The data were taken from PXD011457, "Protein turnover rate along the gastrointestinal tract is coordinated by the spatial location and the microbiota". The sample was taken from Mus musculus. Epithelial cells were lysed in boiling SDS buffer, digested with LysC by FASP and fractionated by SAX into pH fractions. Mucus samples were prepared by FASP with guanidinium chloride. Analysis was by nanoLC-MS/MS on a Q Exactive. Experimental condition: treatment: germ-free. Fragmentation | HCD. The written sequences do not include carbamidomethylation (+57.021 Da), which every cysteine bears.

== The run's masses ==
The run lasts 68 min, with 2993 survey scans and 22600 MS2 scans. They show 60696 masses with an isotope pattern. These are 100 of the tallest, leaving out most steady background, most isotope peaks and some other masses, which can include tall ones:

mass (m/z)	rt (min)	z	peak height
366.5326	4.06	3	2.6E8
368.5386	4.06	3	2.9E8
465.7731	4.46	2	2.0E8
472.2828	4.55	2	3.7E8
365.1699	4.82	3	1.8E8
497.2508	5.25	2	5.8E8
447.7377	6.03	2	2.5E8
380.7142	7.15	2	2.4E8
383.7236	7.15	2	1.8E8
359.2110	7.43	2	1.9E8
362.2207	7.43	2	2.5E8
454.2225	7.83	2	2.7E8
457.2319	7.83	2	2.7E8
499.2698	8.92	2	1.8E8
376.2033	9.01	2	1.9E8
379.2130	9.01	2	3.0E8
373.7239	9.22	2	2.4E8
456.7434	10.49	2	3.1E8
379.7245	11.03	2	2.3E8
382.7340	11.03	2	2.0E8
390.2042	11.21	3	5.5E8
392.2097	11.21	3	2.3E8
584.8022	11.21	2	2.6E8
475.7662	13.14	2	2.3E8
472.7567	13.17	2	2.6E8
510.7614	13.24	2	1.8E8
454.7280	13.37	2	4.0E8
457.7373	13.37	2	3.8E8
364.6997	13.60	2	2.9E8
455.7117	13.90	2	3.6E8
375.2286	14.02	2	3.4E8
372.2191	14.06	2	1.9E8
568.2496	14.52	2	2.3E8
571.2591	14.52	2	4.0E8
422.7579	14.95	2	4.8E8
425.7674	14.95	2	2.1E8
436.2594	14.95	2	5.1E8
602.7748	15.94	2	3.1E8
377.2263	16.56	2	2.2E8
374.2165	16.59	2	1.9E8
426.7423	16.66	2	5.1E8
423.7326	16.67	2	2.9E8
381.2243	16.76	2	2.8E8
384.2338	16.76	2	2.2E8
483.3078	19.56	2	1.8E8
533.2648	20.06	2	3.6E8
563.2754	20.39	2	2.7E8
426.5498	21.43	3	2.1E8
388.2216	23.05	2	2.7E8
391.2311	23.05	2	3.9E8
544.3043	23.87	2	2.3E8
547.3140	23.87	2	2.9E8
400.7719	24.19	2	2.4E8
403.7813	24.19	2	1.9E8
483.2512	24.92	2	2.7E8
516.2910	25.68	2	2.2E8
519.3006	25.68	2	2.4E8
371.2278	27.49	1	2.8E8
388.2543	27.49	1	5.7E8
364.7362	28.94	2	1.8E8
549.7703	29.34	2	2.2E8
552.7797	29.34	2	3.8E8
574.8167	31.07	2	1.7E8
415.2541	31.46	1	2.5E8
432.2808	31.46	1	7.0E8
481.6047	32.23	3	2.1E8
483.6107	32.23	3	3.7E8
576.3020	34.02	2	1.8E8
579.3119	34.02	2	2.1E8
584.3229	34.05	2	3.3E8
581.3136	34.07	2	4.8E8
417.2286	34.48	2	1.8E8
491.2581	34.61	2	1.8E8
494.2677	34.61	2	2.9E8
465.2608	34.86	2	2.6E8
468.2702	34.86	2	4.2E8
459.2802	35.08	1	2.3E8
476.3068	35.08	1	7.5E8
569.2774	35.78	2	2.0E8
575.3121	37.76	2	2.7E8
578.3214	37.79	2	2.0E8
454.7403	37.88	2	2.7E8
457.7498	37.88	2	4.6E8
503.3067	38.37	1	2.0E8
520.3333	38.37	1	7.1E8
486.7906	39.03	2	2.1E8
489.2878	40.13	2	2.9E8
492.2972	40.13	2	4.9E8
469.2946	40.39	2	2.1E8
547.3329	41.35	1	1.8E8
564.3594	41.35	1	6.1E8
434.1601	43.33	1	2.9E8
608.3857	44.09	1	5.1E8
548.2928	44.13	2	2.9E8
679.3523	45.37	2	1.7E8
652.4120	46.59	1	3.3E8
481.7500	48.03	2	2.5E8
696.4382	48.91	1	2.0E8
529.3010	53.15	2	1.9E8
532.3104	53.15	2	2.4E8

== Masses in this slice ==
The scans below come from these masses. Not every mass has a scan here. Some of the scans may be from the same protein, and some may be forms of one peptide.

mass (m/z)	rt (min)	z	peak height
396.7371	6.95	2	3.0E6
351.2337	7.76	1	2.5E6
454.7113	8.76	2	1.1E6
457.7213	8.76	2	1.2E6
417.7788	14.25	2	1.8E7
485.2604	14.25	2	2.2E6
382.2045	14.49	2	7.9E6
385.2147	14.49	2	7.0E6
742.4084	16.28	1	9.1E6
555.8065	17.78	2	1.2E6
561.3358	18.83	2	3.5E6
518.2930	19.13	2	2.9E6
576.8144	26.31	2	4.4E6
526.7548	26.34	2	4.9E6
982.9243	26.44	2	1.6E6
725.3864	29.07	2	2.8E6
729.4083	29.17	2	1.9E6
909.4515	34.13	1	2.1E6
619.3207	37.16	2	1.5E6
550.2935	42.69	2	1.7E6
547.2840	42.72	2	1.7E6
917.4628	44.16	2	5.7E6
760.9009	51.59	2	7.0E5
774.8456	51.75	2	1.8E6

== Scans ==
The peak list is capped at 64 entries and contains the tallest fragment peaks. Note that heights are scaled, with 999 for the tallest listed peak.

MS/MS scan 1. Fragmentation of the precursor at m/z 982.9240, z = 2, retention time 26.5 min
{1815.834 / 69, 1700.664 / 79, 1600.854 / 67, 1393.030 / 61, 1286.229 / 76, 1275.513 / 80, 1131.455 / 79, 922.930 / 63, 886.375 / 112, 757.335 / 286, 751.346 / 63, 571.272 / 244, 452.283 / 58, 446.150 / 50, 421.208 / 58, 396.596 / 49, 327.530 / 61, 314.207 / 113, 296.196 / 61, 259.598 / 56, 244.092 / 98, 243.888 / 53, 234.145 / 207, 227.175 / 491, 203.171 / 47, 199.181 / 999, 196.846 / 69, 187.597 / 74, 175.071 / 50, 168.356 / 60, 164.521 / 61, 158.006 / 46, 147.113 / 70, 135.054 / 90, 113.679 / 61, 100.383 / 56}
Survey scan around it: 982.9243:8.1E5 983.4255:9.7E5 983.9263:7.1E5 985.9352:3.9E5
Rank 1: IISSSSDGSNMEGESSYSK (0.99)
Source protein: Seminal vesicle secretory protein 4 (Svs4, P18419)
Identified fragments: 147.113 [y(1)+] | 175.071 [internal SS] | 199.181 [a(2)+] | 227.175 [b(2)+] | 234.145 [y(2)+] | 296.196 [b(3)-H2O+] | 314.207 [b(3)+] | 571.272 [y(5)+] | 757.335 [y(7)+] | 886.375 [y(8)+] | 1131.455 [y(10)+] | 1275.513 [y(12)+]

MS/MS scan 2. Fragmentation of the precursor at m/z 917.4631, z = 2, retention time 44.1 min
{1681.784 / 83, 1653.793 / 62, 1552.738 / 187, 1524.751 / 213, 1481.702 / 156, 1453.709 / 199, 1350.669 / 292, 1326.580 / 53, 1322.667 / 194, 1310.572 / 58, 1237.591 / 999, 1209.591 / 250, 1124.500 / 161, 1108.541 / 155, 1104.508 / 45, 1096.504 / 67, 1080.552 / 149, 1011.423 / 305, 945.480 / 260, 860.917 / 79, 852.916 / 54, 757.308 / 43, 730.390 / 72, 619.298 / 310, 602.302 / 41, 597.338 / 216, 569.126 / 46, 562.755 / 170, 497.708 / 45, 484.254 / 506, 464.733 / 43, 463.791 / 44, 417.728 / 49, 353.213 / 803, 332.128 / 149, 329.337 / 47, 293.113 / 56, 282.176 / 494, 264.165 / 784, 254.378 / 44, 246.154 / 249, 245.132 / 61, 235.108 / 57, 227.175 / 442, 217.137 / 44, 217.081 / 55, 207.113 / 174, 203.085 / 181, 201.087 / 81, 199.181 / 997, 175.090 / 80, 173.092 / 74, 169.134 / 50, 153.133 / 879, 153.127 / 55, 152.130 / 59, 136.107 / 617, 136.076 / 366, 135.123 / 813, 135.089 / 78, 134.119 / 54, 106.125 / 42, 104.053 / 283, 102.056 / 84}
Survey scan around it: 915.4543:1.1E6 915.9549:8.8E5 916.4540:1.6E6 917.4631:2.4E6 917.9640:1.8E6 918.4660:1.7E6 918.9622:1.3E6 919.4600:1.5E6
Rank 1: MEPENK[Label:13C(6)]YLPELMAEK[Label:13C(6)] (0.50)
Source protein: KH domain-containing, RNA-binding, signal transduction-associated protein 1 (Khdrbs1, Q60749), if the peptide is right
Identified fragments: 102.056 [imm(E)] | 104.053 [imm(M)] | 135.123 [y(1)-H2O+] | 136.076 [imm(Y)] | 136.107 [y(1)-NH3+] | 153.133 [y(1)+] | 173.092 [internal AE-CO] | 175.090 [internal MA-CO] | 201.087 [internal AE] | 203.085 [internal MA] | 217.137 [internal LM-CO] | 245.132 [internal LM] | 264.165 [y(2)-H2O+] | 282.176 [y(2)+] | 332.128 [internal MAE] | 353.213 [y(3)+] | 484.254 [y(4)+] | 597.338 [y(5)+] | 619.298 [b(10)++] | 1080.552 [a(9)+] | 1108.541 [b(9)+] | 1209.591 [a(10)+] | 1237.591 [b(10)+] | 1350.669 [b(11)+] | 1453.709 [a(12)+] | 1481.702 [b(12)+] | 1524.751 [a(13)+] | 1552.738 [b(13)+] | 1653.793 [a(14)+] | 1681.784 [b(14)+]

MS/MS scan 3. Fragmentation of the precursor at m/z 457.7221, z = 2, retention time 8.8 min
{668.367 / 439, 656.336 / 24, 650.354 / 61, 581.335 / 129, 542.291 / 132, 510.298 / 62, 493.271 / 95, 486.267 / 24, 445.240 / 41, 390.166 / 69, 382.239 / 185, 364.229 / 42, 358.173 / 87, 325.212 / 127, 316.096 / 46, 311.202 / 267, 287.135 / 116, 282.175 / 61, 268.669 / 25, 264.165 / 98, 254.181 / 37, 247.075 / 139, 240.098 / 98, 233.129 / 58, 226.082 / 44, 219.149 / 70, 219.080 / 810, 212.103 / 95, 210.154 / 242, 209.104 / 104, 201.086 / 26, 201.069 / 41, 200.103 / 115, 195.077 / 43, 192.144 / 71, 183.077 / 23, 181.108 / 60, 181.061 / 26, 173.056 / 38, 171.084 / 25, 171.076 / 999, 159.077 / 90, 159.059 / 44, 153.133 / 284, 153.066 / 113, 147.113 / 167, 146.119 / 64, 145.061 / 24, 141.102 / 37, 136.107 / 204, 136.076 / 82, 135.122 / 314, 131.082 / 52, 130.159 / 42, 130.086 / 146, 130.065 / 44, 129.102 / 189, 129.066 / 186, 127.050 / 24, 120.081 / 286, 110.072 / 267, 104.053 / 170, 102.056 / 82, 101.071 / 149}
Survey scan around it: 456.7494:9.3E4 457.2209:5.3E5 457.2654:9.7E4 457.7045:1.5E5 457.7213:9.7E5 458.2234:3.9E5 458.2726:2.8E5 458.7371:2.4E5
Rank 1: DMSAQATGK[Label:13C(6)] (0.99)
Source protein: Alanine--tRNA ligase, cytoplasmic (Aars1, Q8BGQ7)
Identified fragments: 101.071 [imm(Q)] | 104.053 [imm(M)] | 135.122 [y(1)-H2O+] | 136.107 [y(1)-NH3+] | 153.133 [y(1)+] | 192.144 [y(2)-H2O+] | 210.154 [y(2)+] | 219.080 [a(2)+] | 247.075 [b(2)+] | 287.135 [internal SAQ] | 311.202 [y(3)+] | 316.096 [b(3)-H2O+] | 358.173 [internal SAQA] | 364.229 [y(4)-H2O+] | 382.239 [y(4)+] | 493.271 [y(5)-NH3+] | 510.298 [y(5)+] | 581.335 [y(6)+] | 650.354 [y(7)-H2O+] | 668.367 [y(7)+]

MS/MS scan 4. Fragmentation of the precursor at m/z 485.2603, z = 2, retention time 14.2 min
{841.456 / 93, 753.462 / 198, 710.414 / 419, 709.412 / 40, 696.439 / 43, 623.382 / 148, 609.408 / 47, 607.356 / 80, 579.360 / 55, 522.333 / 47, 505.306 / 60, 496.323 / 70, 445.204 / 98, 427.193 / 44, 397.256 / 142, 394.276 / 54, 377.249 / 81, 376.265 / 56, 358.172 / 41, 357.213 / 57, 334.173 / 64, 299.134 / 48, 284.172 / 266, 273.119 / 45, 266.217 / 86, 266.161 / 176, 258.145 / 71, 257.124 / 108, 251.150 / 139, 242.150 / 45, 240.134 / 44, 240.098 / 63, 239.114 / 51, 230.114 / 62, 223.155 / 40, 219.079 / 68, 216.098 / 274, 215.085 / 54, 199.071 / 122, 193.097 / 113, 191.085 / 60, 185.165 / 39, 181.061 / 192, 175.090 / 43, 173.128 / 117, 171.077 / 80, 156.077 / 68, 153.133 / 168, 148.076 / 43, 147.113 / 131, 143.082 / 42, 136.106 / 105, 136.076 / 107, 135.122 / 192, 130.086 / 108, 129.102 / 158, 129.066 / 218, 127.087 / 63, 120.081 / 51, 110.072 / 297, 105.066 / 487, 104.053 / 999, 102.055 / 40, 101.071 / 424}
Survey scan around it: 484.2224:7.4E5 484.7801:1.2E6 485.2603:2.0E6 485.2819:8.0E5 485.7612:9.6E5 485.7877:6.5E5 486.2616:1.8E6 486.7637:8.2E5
Rank 1: GAMSTQQIK[Label:13C(6)] (0.99)
Source protein: Alanine--tRNA ligase, cytoplasmic (Aars1, Q8BGQ7)
Identified fragments: 101.071 [a(2)+] | 104.053 [imm(M)] | 129.066 [b(2)+] | 135.122 [y(1)-H2O+] | 136.106 [y(1)-NH3+] | 153.133 [y(1)+] | 266.217 [y(2)+] | 358.172 [internal TQQ] | 376.265 [y(3)-H2O+] | 377.249 [y(3)-NH3+] | 394.276 [y(3)+] | 445.204 [internal STQQ] | 505.306 [y(4)-NH3+] | 522.333 [y(4)+] | 623.382 [y(5)+] | 710.414 [y(6)+] | 841.456 [y(7)+]

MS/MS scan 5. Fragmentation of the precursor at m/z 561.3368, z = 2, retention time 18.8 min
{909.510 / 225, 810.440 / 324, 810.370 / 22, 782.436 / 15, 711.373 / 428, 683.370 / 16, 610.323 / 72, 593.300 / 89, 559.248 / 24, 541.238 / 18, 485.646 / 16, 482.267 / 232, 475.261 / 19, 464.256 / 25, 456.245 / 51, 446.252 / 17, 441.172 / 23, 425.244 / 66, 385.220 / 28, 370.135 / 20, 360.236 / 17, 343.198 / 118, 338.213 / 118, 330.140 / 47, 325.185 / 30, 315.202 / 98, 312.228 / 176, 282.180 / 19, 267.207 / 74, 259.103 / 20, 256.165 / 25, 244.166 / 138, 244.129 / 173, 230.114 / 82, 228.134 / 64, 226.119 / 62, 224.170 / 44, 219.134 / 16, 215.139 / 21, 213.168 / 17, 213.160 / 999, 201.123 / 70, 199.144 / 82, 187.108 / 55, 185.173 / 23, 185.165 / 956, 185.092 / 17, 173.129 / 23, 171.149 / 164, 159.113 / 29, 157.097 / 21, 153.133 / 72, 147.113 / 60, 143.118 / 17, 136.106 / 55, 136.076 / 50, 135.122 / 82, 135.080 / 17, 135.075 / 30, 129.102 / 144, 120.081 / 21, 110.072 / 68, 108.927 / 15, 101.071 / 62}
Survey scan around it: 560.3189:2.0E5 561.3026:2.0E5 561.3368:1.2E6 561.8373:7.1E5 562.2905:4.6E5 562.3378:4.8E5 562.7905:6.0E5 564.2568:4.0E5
Rank 1: VLVVTQGSNAK[Label:13C(6)] (0.99)
Source protein: Complement C3 (C3, P01027)
Identified fragments: 101.071 [imm(Q)] | 135.122 [y(1)-H2O+] | 136.106 [y(1)-NH3+] | 153.133 [y(1)+] | 171.149 [internal VV-CO] | 173.129 [internal VT-CO] | 185.165 [a(2)+] | 199.144 [internal VV] | 201.123 [internal VT] | 213.160 [b(2)+] | 224.170 [y(2)+] | 230.114 [internal TQ] | 259.103 [internal GSN] | 312.228 [b(3)+] | 330.140 [internal GSNA] | 338.213 [y(3)+] | 425.244 [y(4)+] | 446.252 [y(9)-H2O++] | 464.256 [y(5)-H2O+] | 482.267 [y(5)+] | 593.300 [y(6)-NH3+] | 610.323 [y(6)+] | 711.373 [y(7)+] | 810.440 [y(8)+] | 909.510 [y(9)+]

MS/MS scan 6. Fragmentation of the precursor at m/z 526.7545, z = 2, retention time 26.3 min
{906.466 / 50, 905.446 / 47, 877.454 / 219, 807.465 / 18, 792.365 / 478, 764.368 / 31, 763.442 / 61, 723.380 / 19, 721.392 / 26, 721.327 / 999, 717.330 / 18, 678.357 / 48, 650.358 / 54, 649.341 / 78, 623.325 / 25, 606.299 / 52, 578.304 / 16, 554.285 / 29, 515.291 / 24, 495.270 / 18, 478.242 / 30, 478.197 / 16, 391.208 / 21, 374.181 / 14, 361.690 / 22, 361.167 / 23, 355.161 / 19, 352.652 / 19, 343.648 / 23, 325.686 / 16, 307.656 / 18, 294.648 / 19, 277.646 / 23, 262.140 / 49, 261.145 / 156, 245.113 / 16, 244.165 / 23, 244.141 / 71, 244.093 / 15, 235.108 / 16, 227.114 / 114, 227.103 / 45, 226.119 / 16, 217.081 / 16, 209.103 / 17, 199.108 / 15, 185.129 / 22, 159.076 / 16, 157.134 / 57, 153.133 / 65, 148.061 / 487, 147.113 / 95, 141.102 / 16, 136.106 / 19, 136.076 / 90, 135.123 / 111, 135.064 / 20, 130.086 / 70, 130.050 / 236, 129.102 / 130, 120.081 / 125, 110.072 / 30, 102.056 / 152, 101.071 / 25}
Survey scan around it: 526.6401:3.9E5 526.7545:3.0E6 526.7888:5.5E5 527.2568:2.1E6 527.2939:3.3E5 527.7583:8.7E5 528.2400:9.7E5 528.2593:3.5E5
Rank 1: SRFSQDALE (0.99)
Source protein: Seminal vesicle secretory protein 4 (Svs4, P18419)
Identified fragments: 101.071 [imm(Q)] | 102.056 [imm(E)] | 120.081 [imm(F)] | 130.050 [y(1)-H2O+] | 148.061 [y(1)+] | 157.134 [internal AL-CO] | 185.129 [internal AL] | 227.114 [b(2)-NH3+] | 235.108 [internal FS] | 244.093 [internal QD] | 244.141 [b(2)+] | 261.145 [y(2)+] | 294.648 [b(5)-H2O++] | 352.652 [b(6)-NH3++] | 361.167 [b(6)++] | 374.181 [b(3)-NH3+] | 391.208 [b(3)+] | 478.197 [internal FSQD] | 478.242 [b(4)+] | 578.304 [a(5)+] | 606.299 [b(5)+] | 721.327 [b(6)+] | 764.368 [a(7)+] | 792.365 [b(7)+] | 877.454 [a(8)+] | 905.446 [b(8)+]

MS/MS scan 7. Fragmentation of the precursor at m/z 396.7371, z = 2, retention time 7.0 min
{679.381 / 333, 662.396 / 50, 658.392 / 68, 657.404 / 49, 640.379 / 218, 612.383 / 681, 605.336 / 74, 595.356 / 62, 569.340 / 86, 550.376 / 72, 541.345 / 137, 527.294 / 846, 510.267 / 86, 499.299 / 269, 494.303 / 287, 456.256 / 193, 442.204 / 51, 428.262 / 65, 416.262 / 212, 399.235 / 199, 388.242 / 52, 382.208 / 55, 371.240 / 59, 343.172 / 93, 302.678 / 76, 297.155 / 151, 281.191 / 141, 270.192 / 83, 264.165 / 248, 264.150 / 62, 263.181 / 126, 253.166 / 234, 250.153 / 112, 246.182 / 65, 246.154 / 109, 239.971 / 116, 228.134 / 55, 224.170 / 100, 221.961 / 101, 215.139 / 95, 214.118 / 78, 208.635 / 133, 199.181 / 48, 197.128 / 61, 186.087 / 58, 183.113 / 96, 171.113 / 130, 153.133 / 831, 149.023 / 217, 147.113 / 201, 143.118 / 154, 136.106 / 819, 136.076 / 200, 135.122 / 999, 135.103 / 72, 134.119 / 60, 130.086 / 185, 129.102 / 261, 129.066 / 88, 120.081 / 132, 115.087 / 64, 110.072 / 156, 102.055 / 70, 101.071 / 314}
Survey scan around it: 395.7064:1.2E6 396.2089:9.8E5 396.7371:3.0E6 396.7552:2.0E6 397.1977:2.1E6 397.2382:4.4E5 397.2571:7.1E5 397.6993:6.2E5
Rank 1: LGQGGVQK[Label:13C(6)] (0.99)
Source protein: Complement C3 (C3, P01027)
Identified fragments: 101.071 [imm(Q)] | 135.122 [y(1)-H2O+] | 136.106 [y(1)-NH3+] | 143.118 [a(2)+] | 153.133 [y(1)+] | 171.113 [b(2)+] | 214.118 [internal GGV] | 263.181 [y(2)-H2O+] | 264.165 [y(2)-NH3+] | 281.191 [y(2)+] | 494.303 [y(5)+] | 605.336 [y(6)-NH3+] | 679.381 [y(7)+]

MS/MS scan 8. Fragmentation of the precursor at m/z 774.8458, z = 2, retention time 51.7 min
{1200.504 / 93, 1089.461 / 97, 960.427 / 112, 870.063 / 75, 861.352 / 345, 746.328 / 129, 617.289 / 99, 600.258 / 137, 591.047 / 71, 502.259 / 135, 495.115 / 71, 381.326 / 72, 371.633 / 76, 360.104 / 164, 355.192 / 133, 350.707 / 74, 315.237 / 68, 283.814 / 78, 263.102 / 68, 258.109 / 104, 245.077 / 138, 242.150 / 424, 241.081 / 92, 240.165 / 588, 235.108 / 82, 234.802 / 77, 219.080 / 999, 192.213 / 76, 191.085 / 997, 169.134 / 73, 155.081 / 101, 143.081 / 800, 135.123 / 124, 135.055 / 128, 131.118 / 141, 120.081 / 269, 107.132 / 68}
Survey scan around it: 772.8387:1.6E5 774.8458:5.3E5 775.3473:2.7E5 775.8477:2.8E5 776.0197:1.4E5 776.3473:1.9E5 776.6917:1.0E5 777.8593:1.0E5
Rank 1: SMIQEVDEDFDSK[Label:13C(6)] (0.99)
Source protein: EF-hand domain-containing protein D2 (Efhd2, Q9D8Y0)
Identified fragments: 120.081 [imm(F)] | 135.123 [y(1)-H2O+] | 191.085 [a(2)+] | 219.080 [b(2)+] | 235.108 [internal DF-CO] | 240.165 [y(2)+] | 242.150 [internal IQ] | 245.077 [internal DE] | 258.109 [internal QE] | 263.102 [internal DF] | 355.192 [y(3)+] | 360.104 [internal DED] | 502.259 [y(4)+] | 600.258 [y(5)-NH3+] | 617.289 [y(5)+] | 746.328 [y(6)+] | 861.352 [y(7)+] | 960.427 [y(8)+] | 1089.461 [y(9)+] | 1200.504 [y(10)-NH3+]

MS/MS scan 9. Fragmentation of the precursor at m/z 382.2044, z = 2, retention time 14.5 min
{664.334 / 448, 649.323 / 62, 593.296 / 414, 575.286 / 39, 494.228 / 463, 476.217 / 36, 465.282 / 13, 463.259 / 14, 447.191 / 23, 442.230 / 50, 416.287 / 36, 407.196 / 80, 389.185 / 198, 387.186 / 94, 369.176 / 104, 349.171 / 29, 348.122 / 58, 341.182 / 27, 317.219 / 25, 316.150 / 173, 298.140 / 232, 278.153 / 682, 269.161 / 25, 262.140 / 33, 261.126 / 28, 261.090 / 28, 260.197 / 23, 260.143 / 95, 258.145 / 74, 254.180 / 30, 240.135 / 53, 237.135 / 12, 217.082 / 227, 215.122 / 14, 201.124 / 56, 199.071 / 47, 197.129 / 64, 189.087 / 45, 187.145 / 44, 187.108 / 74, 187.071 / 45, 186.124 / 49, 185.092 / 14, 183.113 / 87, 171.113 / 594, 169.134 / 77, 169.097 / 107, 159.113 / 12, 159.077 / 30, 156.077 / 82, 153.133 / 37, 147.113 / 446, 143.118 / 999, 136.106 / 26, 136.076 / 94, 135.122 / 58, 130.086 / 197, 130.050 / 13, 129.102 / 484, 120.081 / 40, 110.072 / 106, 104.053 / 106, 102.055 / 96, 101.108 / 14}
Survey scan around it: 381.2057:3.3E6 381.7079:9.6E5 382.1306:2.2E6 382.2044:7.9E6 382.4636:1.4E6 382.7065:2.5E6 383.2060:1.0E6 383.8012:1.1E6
Rank 1: VAVSEMK (0.99)
Source protein: Cytoplasmic aconitate hydratase (Aco1, P28271)
Identified fragments: 101.108 [imm(K)] | 102.055 [imm(E)] | 104.053 [imm(M)] | 129.102 [y(1)-H2O+] | 130.086 [y(1)-NH3+] | 143.118 [a(2)+] | 147.113 [y(1)+] | 159.113 [internal VS-CO] | 169.097 [internal VS-H2O] | 171.113 [b(2)+] | 187.108 [internal VS] | 189.087 [internal SE-CO] | 199.071 [internal SE-H2O] | 217.082 [internal SE] | 240.135 [internal AVS-H2O] | 258.145 [internal AVS] | 260.143 [y(2)-H2O+] | 261.090 [internal EM] | 261.126 [y(2)-NH3+] | 278.153 [y(2)+] | 298.140 [internal VSE-H2O] | 316.150 [internal VSE] | 348.122 [internal SEM] | 387.186 [internal AVSE] | 389.185 [y(3)-H2O+] | 407.196 [y(3)+] | 447.191 [internal VSEM] | 476.217 [y(4)-H2O+] | 494.228 [y(4)+] | 575.286 [y(5)-H2O+] | 593.296 [y(5)+] | 664.334 [y(6)+]

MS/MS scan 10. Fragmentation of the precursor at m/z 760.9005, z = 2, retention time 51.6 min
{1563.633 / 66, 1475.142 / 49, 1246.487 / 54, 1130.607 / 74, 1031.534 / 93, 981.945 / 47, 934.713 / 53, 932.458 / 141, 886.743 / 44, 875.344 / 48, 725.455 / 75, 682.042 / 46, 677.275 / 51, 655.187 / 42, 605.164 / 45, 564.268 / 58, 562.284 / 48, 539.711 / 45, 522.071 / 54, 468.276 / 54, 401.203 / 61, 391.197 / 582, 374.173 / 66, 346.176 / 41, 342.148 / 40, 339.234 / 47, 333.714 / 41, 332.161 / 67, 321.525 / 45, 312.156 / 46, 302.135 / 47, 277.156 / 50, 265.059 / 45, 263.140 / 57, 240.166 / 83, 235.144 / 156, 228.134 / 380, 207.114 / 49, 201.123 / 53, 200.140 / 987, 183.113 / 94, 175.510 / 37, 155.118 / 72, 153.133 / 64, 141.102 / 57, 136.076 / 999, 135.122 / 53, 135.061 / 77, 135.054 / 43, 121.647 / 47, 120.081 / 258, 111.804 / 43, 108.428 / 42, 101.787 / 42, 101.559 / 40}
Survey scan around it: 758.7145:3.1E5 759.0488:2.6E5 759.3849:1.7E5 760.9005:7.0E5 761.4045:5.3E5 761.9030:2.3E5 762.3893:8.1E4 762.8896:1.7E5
Rank 1: NLYVVTEAYEVSK[Label:13C(6)] (0.99)
Source protein: Gasdermin-C2 (Gsdmc2, Q2KHK6) (or a close relative)
Identified fragments: 135.122 [y(1)-H2O+] | 136.076 [imm(Y)] | 153.133 [y(1)+] | 183.113 [internal VT-H2O] | 200.140 [a(2)+] | 201.123 [internal VT] | 228.134 [b(2)+] | 235.144 [internal YV-CO] | 240.166 [y(2)+] | 263.140 [internal YV] | 277.156 [internal LY] | 302.135 [internal TEA] | 339.234 [y(3)+] | 374.173 [b(3)-NH3+] | 391.197 [b(3)+] | 401.203 [internal VTEA] | 468.276 [y(4)+] | 1031.534 [y(9)+] | 1130.607 [y(10)+]

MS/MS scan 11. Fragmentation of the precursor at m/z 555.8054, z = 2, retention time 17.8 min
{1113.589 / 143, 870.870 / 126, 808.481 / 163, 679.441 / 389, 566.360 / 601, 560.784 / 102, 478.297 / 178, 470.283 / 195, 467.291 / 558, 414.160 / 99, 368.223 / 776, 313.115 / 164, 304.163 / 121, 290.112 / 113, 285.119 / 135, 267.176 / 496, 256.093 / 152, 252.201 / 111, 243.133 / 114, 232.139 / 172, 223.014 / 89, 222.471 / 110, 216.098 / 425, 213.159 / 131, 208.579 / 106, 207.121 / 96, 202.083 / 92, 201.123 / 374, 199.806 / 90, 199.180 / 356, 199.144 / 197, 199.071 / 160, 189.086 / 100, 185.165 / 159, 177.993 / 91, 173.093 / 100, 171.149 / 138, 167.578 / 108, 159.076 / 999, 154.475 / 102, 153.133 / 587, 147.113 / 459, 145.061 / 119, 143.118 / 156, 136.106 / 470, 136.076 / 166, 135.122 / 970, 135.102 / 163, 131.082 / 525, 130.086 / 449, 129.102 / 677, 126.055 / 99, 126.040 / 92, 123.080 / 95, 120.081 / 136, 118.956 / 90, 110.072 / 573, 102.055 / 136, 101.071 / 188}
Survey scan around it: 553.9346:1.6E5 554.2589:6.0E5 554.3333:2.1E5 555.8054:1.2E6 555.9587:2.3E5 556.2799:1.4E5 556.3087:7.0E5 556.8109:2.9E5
Rank 1: TGGSEIVVTNK[Label:13C(6)] (0.90)
Source protein: E3 ubiquitin-protein ligase NEDD4 (Nedd4, P46935)
Identified fragments: 102.055 [imm(E)] | 131.082 [a(2)+] | 135.122 [y(1)-H2O+] | 136.106 [y(1)-NH3+] | 145.061 [internal GS] | 153.133 [y(1)+] | 159.076 [b(2)+] | 171.149 [internal VV-CO] | 185.165 [internal IV-CO] | 199.144 [internal VV] | 201.123 [internal VT] | 202.083 [internal GGS] | 213.159 [internal IV] | 216.098 [b(3)+] | 243.133 [internal EI] | 267.176 [y(2)+] | 285.119 [b(4)-H2O+] | 368.223 [y(3)+] | 414.160 [b(5)-H2O+] | 467.291 [y(4)+] | 566.360 [y(5)+] | 679.441 [y(6)+] | 808.481 [y(7)+]

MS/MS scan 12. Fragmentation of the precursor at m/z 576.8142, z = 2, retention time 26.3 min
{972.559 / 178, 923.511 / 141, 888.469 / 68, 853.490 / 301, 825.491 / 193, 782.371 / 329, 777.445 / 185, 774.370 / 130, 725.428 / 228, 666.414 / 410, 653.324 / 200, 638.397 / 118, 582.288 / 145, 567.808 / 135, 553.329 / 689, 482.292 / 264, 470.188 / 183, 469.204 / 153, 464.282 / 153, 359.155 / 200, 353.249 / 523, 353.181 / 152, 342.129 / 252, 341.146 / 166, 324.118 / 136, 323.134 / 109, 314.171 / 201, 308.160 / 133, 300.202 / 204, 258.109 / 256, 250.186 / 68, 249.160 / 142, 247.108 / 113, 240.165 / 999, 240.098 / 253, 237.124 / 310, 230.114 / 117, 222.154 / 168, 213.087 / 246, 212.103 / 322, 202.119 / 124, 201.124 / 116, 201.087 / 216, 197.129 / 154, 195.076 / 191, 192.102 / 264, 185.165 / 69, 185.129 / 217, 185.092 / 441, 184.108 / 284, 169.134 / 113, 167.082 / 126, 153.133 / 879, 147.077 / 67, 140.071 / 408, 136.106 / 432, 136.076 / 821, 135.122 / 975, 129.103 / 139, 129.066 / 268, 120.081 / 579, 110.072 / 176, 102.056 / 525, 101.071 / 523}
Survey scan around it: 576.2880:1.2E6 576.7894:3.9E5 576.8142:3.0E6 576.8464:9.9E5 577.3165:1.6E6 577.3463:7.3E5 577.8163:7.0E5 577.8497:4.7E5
Rank 1: QTEQLAELSK[Label:13C(6)] (0.99)
Source protein: Gasdermin-C2 (Gsdmc2, Q2KHK6)
Identified fragments: 101.071 [a(1)+] | 102.056 [imm(E)] | 135.122 [y(1)-H2O+] | 136.106 [y(1)-NH3+] | 153.133 [y(1)+] | 185.129 [internal LA] | 201.087 [internal AE] | 201.124 [internal LS] | 202.119 [a(2)+] | 212.103 [b(2)-H2O+] | 213.087 [b(2)-NH3+] | 222.154 [y(2)-H2O+] | 230.114 [b(2)+] | 240.098 [internal EQ-H2O] | 240.165 [y(2)+] | 258.109 [internal EQ] | 314.171 [internal LAE] | 341.146 [b(3)-H2O+] | 342.129 [b(3)-NH3+] | 353.249 [y(3)+] | 359.155 [b(3)+] | 464.282 [y(4)-H2O+] | 469.204 [b(4)-H2O+] | 470.188 [b(4)-NH3+] | 482.292 [y(4)+] | 553.329 [y(5)+] | 567.808 [parent-H2O++] | 582.288 [b(5)-H2O+] | 653.324 [b(6)-H2O+] | 666.414 [y(6)+] | 777.445 [y(7)-NH3+] | 782.371 [b(7)-H2O+] | 923.511 [y(8)+]

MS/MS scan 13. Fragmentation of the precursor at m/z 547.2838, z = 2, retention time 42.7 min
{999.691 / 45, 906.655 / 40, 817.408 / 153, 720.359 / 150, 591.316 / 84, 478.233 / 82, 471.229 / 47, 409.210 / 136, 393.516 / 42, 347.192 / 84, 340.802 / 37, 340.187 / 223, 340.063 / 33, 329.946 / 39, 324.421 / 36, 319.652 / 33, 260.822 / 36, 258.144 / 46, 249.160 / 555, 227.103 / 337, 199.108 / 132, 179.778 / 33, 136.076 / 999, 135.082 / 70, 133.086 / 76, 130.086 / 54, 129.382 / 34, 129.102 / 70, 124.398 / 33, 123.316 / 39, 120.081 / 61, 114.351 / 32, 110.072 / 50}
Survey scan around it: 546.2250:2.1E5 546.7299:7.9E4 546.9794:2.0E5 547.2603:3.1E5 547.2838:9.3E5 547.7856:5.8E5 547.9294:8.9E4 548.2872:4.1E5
Rank 1: YLPELMAEK (0.99)
Source protein: KH domain-containing, RNA-binding, signal transduction-associated protein 1 (Khdrbs1, Q60749) (or a close relative)
Identified fragments: 129.102 [y(1)-H2O+] | 130.086 [y(1)-NH3+] | 136.076 [imm(Y)] | 199.108 [internal PE-CO] | 227.103 [internal PE] | 249.160 [a(2)+] | 258.144 [y(2)-H2O+] | 340.187 [internal LPE] | 347.192 [y(3)+] | 409.210 [y(7)++] | 471.229 [internal PELM] | 478.233 [y(4)+] | 591.316 [y(5)+] | 720.359 [y(6)+] | 817.408 [y(7)+]

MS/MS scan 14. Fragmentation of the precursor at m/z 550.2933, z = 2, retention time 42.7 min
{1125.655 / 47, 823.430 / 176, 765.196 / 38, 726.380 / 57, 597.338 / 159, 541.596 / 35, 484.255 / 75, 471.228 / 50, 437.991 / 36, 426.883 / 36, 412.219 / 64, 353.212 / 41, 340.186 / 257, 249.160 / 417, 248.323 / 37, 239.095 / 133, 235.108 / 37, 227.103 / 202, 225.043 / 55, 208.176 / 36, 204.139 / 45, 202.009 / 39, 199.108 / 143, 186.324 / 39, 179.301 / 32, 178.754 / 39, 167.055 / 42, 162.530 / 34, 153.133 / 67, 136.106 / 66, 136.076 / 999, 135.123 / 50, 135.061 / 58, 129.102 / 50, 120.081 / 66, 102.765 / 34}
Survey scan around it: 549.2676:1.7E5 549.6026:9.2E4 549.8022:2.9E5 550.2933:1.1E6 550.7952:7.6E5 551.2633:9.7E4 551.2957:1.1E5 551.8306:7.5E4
Compared with scan 13, this peptide measures about 6.02 Da heavier. Moved by the same mass: scan 13's y(3)+ to 353.212, y(4)+ to 484.255, y(5)+ to 597.338, y(6)+ to 726.380, y(7)+ to 823.430.
Rank 1: YLPELMAEK[Label:13C(6)] (0.99)
Source protein: KH domain-containing, RNA-binding, signal transduction-associated protein 1 (Khdrbs1, Q60749) (or a close relative)
Identified fragments: 135.123 [y(1)-H2O+] | 136.076 [imm(Y)] | 136.106 [y(1)-NH3+] | 153.133 [y(1)+] | 199.108 [internal PE-CO] | 227.103 [internal PE] | 249.160 [a(2)+] | 340.186 [internal LPE] | 353.212 [y(3)+] | 412.219 [y(7)++] | 471.228 [internal PELM] | 484.255 [y(4)+] | 597.338 [y(5)+] | 726.380 [y(6)+] | 823.430 [y(7)+]

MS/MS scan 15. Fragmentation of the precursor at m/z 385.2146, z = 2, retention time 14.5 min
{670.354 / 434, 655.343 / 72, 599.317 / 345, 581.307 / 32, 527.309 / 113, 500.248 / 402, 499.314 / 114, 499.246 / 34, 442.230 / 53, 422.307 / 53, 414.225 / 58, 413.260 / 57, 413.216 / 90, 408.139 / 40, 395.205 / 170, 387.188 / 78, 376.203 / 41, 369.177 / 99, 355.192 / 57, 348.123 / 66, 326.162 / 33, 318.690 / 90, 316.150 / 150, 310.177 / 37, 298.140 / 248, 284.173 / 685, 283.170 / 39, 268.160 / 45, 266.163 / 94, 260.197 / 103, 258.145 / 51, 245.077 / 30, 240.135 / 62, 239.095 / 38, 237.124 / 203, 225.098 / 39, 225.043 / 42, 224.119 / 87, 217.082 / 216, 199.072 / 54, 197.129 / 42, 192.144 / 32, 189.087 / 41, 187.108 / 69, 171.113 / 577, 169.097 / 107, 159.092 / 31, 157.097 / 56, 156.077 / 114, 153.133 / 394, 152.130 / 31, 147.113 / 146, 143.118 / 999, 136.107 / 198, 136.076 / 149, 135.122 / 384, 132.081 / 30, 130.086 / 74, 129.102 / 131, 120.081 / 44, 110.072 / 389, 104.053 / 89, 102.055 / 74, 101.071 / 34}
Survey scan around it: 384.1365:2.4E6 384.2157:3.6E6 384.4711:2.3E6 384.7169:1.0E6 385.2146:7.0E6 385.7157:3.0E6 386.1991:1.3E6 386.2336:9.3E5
Relative to scan 9, the neutral mass is about 6.02 Da heavier. Recurring here: that scan's b(2)+. Shifted by that mass: that scan's y(1)+ to 153.133, y(2)+ to 284.173, y(3)+ to 413.216, y(4)+ to 500.248, y(5)+ to 599.317.
Rank 1: VAVSEMK[Label:13C(6)] (0.99)
Source protein: Cytoplasmic aconitate hydratase (Aco1, P28271)
Identified fragments: 102.055 [imm(E)] | 104.053 [imm(M)] | 135.122 [y(1)-H2O+] | 136.107 [y(1)-NH3+] | 143.118 [a(2)+] | 153.133 [y(1)+] | 169.097 [internal VS-H2O] | 171.113 [b(2)+] | 187.108 [internal VS] | 189.087 [internal SE-CO] | 199.072 [internal SE-H2O] | 217.082 [internal SE] | 240.135 [internal AVS-H2O] | 258.145 [internal AVS] | 266.163 [y(2)-H2O+] | 284.173 [y(2)+] | 298.140 [internal VSE-H2O] | 316.150 [internal VSE] | 348.123 [internal SEM] | 387.188 [internal AVSE] | 395.205 [y(3)-H2O+] | 413.216 [y(3)+] | 500.248 [y(4)+] | 581.307 [y(5)-H2O+] | 599.317 [y(5)+] | 670.354 [y(6)+]

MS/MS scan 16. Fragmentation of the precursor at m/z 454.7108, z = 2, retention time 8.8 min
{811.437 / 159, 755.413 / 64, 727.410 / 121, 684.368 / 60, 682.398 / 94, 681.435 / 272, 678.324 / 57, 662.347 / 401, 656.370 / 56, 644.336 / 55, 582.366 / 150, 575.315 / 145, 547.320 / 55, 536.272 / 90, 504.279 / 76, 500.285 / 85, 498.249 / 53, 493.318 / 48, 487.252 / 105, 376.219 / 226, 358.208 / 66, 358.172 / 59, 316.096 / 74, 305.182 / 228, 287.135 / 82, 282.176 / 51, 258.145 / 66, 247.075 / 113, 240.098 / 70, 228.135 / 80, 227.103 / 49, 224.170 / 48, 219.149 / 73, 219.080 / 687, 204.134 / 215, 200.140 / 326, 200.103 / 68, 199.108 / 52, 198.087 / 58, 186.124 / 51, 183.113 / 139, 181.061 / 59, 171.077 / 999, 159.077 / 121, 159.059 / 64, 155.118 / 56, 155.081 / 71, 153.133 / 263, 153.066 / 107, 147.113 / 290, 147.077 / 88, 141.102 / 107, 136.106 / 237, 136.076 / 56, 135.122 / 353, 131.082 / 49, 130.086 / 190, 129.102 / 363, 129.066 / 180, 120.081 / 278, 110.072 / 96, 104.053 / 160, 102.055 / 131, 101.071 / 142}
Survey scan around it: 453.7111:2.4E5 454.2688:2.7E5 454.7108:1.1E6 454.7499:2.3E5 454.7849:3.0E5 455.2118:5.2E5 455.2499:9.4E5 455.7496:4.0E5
Compared with scan 3, this peptide measures about 6.02 Da lighter. Shared peaks include that scan's b(2)+. Moved by the same mass: that scan's y(1)+ to 147.113, y(2)+ to 204.134, y(3)+ to 305.182, y(4)+ to 376.219, y(5)+ to 504.279.
Rank 1: DMSAQATGK (0.99)
Source protein: Alanine--tRNA ligase, cytoplasmic (Aars1, Q8BGQ7)
Identified fragments: 101.071 [imm(Q)] | 104.053 [imm(M)] | 129.102 [y(1)-H2O+] | 130.086 [y(1)-NH3+] | 147.113 [y(1)+] | 186.124 [y(2)-H2O+] | 204.134 [y(2)+] | 219.080 [a(2)+] | 247.075 [b(2)+] | 287.135 [internal SAQ] | 305.182 [y(3)+] | 316.096 [b(3)-H2O+] | 358.172 [internal SAQA] | 358.208 [y(4)-H2O+] | 376.219 [y(4)+] | 487.252 [y(5)-NH3+] | 504.279 [y(5)+] | 575.315 [y(6)+] | 644.336 [y(7)-H2O+] | 662.347 [y(7)+]

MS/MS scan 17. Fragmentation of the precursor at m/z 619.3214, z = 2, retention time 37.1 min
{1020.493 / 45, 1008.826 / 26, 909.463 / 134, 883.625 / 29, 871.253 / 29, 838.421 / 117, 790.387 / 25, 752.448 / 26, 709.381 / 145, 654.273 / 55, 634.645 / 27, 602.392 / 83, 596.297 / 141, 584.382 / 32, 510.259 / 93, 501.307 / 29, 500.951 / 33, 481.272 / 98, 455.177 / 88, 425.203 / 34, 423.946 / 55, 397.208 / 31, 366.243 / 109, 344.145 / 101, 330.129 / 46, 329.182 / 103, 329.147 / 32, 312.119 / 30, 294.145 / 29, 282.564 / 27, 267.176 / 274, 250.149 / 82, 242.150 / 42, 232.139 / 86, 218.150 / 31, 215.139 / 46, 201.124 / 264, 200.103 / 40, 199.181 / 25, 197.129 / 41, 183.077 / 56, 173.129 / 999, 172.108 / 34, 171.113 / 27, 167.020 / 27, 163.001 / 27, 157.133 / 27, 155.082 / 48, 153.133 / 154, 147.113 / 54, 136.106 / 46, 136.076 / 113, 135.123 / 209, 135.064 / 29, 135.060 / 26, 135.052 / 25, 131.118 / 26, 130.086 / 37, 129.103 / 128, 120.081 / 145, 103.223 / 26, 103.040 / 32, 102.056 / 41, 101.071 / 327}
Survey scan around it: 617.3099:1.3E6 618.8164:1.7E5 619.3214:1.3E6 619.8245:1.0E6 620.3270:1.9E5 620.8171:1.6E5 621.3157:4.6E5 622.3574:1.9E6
Rank 1: SLQAELDDVNK[Label:13C(6)] (0.99)
Source protein: Occludin (Ocln, Q61146)
Identified fragments: 101.071 [imm(Q)] | 102.056 [imm(E)] | 135.123 [y(1)-H2O+] | 136.106 [y(1)-NH3+] | 153.133 [y(1)+] | 172.108 [internal QA-CO] | 173.129 [a(2)+] | 200.103 [internal QA] | 201.124 [b(2)+] | 242.150 [internal LQ] | 250.149 [y(2)-NH3+] | 267.176 [y(2)+] | 329.147 [internal QAE] | 329.182 [b(3)+] | 330.129 [internal DDV] | 344.145 [internal LDD] | 366.243 [y(3)+] | 481.272 [y(4)+] | 510.259 [y(9)-H2O++] | 596.297 [y(5)+] | 709.381 [y(6)+] | 838.421 [y(7)+] | 909.463 [y(8)+] | 1020.493 [y(9)-NH3+]

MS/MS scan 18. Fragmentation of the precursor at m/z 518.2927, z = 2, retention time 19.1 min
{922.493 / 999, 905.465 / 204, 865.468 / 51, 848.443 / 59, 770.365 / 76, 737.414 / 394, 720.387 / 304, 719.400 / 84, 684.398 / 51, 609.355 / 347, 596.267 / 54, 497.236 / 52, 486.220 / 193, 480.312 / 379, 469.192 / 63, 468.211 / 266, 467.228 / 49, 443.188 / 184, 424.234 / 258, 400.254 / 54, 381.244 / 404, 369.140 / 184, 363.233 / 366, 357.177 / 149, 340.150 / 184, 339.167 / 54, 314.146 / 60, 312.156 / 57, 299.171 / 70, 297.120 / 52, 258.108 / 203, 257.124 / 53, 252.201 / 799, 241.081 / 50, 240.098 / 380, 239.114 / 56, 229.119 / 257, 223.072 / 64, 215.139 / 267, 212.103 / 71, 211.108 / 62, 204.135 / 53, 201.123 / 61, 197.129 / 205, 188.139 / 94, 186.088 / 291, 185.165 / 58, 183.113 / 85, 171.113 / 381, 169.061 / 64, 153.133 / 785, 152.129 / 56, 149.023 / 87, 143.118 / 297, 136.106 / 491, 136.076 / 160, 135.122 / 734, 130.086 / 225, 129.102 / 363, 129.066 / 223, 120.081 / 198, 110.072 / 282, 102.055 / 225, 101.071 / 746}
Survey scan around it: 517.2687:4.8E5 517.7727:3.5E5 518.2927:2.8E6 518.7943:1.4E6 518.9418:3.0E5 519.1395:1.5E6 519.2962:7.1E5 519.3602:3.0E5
Rank 1: IGQQEVEVK[Label:13C(6)] (0.99)
Source protein: Complement C3 (C3, P01027)
Identified fragments: 101.071 [imm(Q)] | 102.055 [imm(E)] | 135.122 [y(1)-H2O+] | 136.106 [y(1)-NH3+] | 143.118 [a(2)+] | 153.133 [y(1)+] | 171.113 [b(2)+] | 186.088 [internal GQ] | 201.123 [internal EV-CO] | 211.108 [internal EV-H2O] | 229.119 [internal EV] | 240.098 [internal QE-H2O] | 252.201 [y(2)+] | 257.124 [internal QQ] | 258.108 [internal QE] | 299.171 [b(3)+] | 314.146 [internal GQQ] | 339.167 [internal QEV-H2O] | 357.177 [internal QEV] | 363.233 [y(3)-H2O+] | 381.244 [y(3)+] | 424.234 [y(7)-H2O++] | 443.188 [internal GQQE] | 480.312 [y(4)+] | 486.220 [internal QEVE] | 609.355 [y(5)+] | 719.400 [y(6)-H2O+] | 720.387 [y(6)-NH3+] | 737.414 [y(6)+] | 848.443 [y(7)-NH3+] | 865.468 [y(7)+] | 905.465 [y(8)-NH3+] | 922.493 [y(8)+]

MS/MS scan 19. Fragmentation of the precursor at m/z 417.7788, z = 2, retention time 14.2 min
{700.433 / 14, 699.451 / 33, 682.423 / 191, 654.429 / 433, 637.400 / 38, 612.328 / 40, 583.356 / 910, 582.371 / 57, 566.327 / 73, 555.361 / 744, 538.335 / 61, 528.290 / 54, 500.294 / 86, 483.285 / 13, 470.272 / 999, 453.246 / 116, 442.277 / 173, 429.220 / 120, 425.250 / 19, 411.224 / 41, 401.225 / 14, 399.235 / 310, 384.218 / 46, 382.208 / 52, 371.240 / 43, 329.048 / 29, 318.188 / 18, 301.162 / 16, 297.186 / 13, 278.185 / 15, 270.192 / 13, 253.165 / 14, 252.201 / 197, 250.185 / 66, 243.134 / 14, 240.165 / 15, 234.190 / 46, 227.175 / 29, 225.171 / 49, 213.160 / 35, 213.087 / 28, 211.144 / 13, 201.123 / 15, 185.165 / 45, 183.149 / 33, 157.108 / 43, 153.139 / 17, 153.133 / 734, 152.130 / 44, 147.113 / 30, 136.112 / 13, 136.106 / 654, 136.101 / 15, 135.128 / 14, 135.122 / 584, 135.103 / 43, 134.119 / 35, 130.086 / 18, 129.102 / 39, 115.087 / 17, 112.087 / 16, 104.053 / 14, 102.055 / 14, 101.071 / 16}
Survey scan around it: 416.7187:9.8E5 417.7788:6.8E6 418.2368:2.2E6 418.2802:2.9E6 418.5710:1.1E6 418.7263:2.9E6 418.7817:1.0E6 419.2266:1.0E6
Rank 1: K[Label:13C(6)]TFSLVK[Label:13C(6)] (0.85)
Source protein: Muscarinic acetylcholine receptor M1 (Chrm1, P12657)
Identified fragments: 135.122 [y(1)-H2O+] | 136.106 [y(1)-NH3+] | 153.133 [y(1)+] | 185.165 [internal LV-CO] | 201.123 [internal SL] | 213.160 [internal LV] | 234.190 [y(2)-H2O+] | 252.201 [y(2)+] | 442.277 [a(4)+] | 453.246 [b(4)-NH3+] | 470.272 [b(4)+] | 555.361 [a(5)+] | 566.327 [b(5)-NH3+] | 583.356 [b(5)+] | 654.429 [a(6)+] | 682.423 [b(6)+] | 700.433 [y(6)+]

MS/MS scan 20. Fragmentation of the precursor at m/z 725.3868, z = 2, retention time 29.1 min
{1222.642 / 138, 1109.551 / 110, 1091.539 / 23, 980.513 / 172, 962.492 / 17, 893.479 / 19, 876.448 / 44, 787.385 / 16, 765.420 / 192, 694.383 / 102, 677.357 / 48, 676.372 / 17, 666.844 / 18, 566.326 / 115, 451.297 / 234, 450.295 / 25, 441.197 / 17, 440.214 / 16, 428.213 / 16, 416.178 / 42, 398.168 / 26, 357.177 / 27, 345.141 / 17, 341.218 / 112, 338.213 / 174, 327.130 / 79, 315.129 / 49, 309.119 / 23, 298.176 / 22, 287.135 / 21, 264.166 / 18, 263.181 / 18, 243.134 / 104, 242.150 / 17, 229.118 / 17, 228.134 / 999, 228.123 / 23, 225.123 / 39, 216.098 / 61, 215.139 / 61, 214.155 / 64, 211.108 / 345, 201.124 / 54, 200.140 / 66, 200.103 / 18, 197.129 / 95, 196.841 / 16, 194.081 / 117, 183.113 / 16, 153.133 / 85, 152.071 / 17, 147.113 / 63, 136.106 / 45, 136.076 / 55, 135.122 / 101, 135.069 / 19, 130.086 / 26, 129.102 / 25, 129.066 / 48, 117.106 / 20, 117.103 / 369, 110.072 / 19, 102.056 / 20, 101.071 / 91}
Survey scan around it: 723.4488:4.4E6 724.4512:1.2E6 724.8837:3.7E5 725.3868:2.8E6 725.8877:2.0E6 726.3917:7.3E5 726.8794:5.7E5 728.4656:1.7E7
Rank 1: VQIESQAQDLGQK[Label:13C(6)] (0.99)
Source protein: E3 ubiquitin-protein ligase TRIM31 (Trim31, Q8R0K2)
Identified fragments: 101.071 [imm(Q)] | 102.056 [imm(E)] | 135.122 [y(1)-H2O+] | 136.106 [y(1)-NH3+] | 153.133 [y(1)+] | 200.103 [internal QA] | 200.140 [a(2)+] | 201.124 [internal DL-CO] | 211.108 [b(2)-NH3+] | 214.155 [internal QI-CO] | 215.139 [internal IE-CO] | 216.098 [internal SQ] | 225.123 [internal IE-H2O] | 228.134 [b(2)+] | 229.118 [internal DL] | 242.150 [internal QI] | 243.134 [internal IE] | 263.181 [y(2)-H2O+] | 264.166 [y(2)-NH3+] | 287.135 [internal SQA] | 315.129 [internal AQD] | 327.130 [internal ESQ-H2O] | 338.213 [y(3)+] | 341.218 [b(3)+] | 345.141 [internal ESQ] | 357.177 [internal QDL] | 416.178 [internal ESQA] | 428.213 [internal AQDL] | 451.297 [y(4)+] | 566.326 [y(5)+] | 666.844 [y(12)-H2O++] | 676.372 [y(6)-H2O+] | 677.357 [y(6)-NH3+] | 694.383 [y(6)+] | 765.420 [y(7)+] | 876.448 [y(8)-NH3+] | 893.479 [y(8)+] | 962.492 [y(9)-H2O+] | 980.513 [y(9)+] | 1091.539 [y(10)-H2O+] | 1109.551 [y(10)+] | 1222.642 [y(11)+]

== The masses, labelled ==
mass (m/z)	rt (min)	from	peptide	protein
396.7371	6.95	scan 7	LGQGGVQK[Label:13C(6)]	C3
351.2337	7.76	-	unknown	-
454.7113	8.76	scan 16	DMSAQATGK	Aars1
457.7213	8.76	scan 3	DMSAQATGK[Label:13C(6)]	Aars1
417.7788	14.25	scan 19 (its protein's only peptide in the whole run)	K[Label:13C(6)]TFSLVK[Label:13C(6)]	Chrm1 (rests on one peptide)
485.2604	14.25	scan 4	GAMSTQQIK[Label:13C(6)]	Aars1
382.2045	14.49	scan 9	VAVSEMK	Aco1
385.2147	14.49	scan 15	VAVSEMK[Label:13C(6)]	Aco1
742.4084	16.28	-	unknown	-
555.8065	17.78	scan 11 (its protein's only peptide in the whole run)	TGGSEIVVTNK[Label:13C(6)]	Nedd4 (rests on one peptide)
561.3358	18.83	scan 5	VLVVTQGSNAK[Label:13C(6)]	C3
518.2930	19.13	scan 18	IGQQEVEVK[Label:13C(6)]	C3
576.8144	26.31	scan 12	QTEQLAELSK[Label:13C(6)]	Gsdmc2
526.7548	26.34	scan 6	SRFSQDALE	Svs4
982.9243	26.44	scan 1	IISSSSDGSNMEGESSYSK	Svs4
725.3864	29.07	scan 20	VQIESQAQDLGQK[Label:13C(6)]	Trim31
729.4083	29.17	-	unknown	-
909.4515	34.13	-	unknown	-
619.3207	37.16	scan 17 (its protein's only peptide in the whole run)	SLQAELDDVNK[Label:13C(6)]	Ocln (rests on one peptide)
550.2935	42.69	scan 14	YLPELMAEK[Label:13C(6)]	Khdrbs1 (or a close relative)
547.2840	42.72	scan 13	YLPELMAEK	Khdrbs1 (or a close relative)
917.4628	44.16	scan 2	MEPENK[Label:13C(6)]YLPELMAEK[Label:13C(6)] (uncertain)	Khdrbs1, if the peptide is right
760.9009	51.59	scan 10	NLYVVTEAYEVSK[Label:13C(6)]	Gsdmc2 (or a close relative)
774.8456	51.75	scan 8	SMIQEVDEDFDSK[Label:13C(6)]	Efhd2

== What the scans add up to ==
- Scans 1 and 6: 2 peptides of Seminal vesicle secretory protein 4 (Svs4, P18419). These scans cover residues 83-101 and 105-113 of its 113 residues.
- Scans 3, 4 and 16: 2 peptides of Alanine--tRNA ligase, cytoplasmic (Aars1, Q8BGQ7). These scans cover residues 642-650 and 935-943 of its 968 residues.
- Scans 5, 7 and 18: 3 peptides of Complement C3 (C3, P01027). These scans cover residues 388-398, 905-913 and 952-959 of its 1663 residues.
- Scans 10 and 12: 2 peptides of Gasdermin-C2 (Gsdmc2, Q2KHK6). These scans cover residues 148-160 and 283-292 of its 480 residues. 1 of the peptides could also come from a close relative.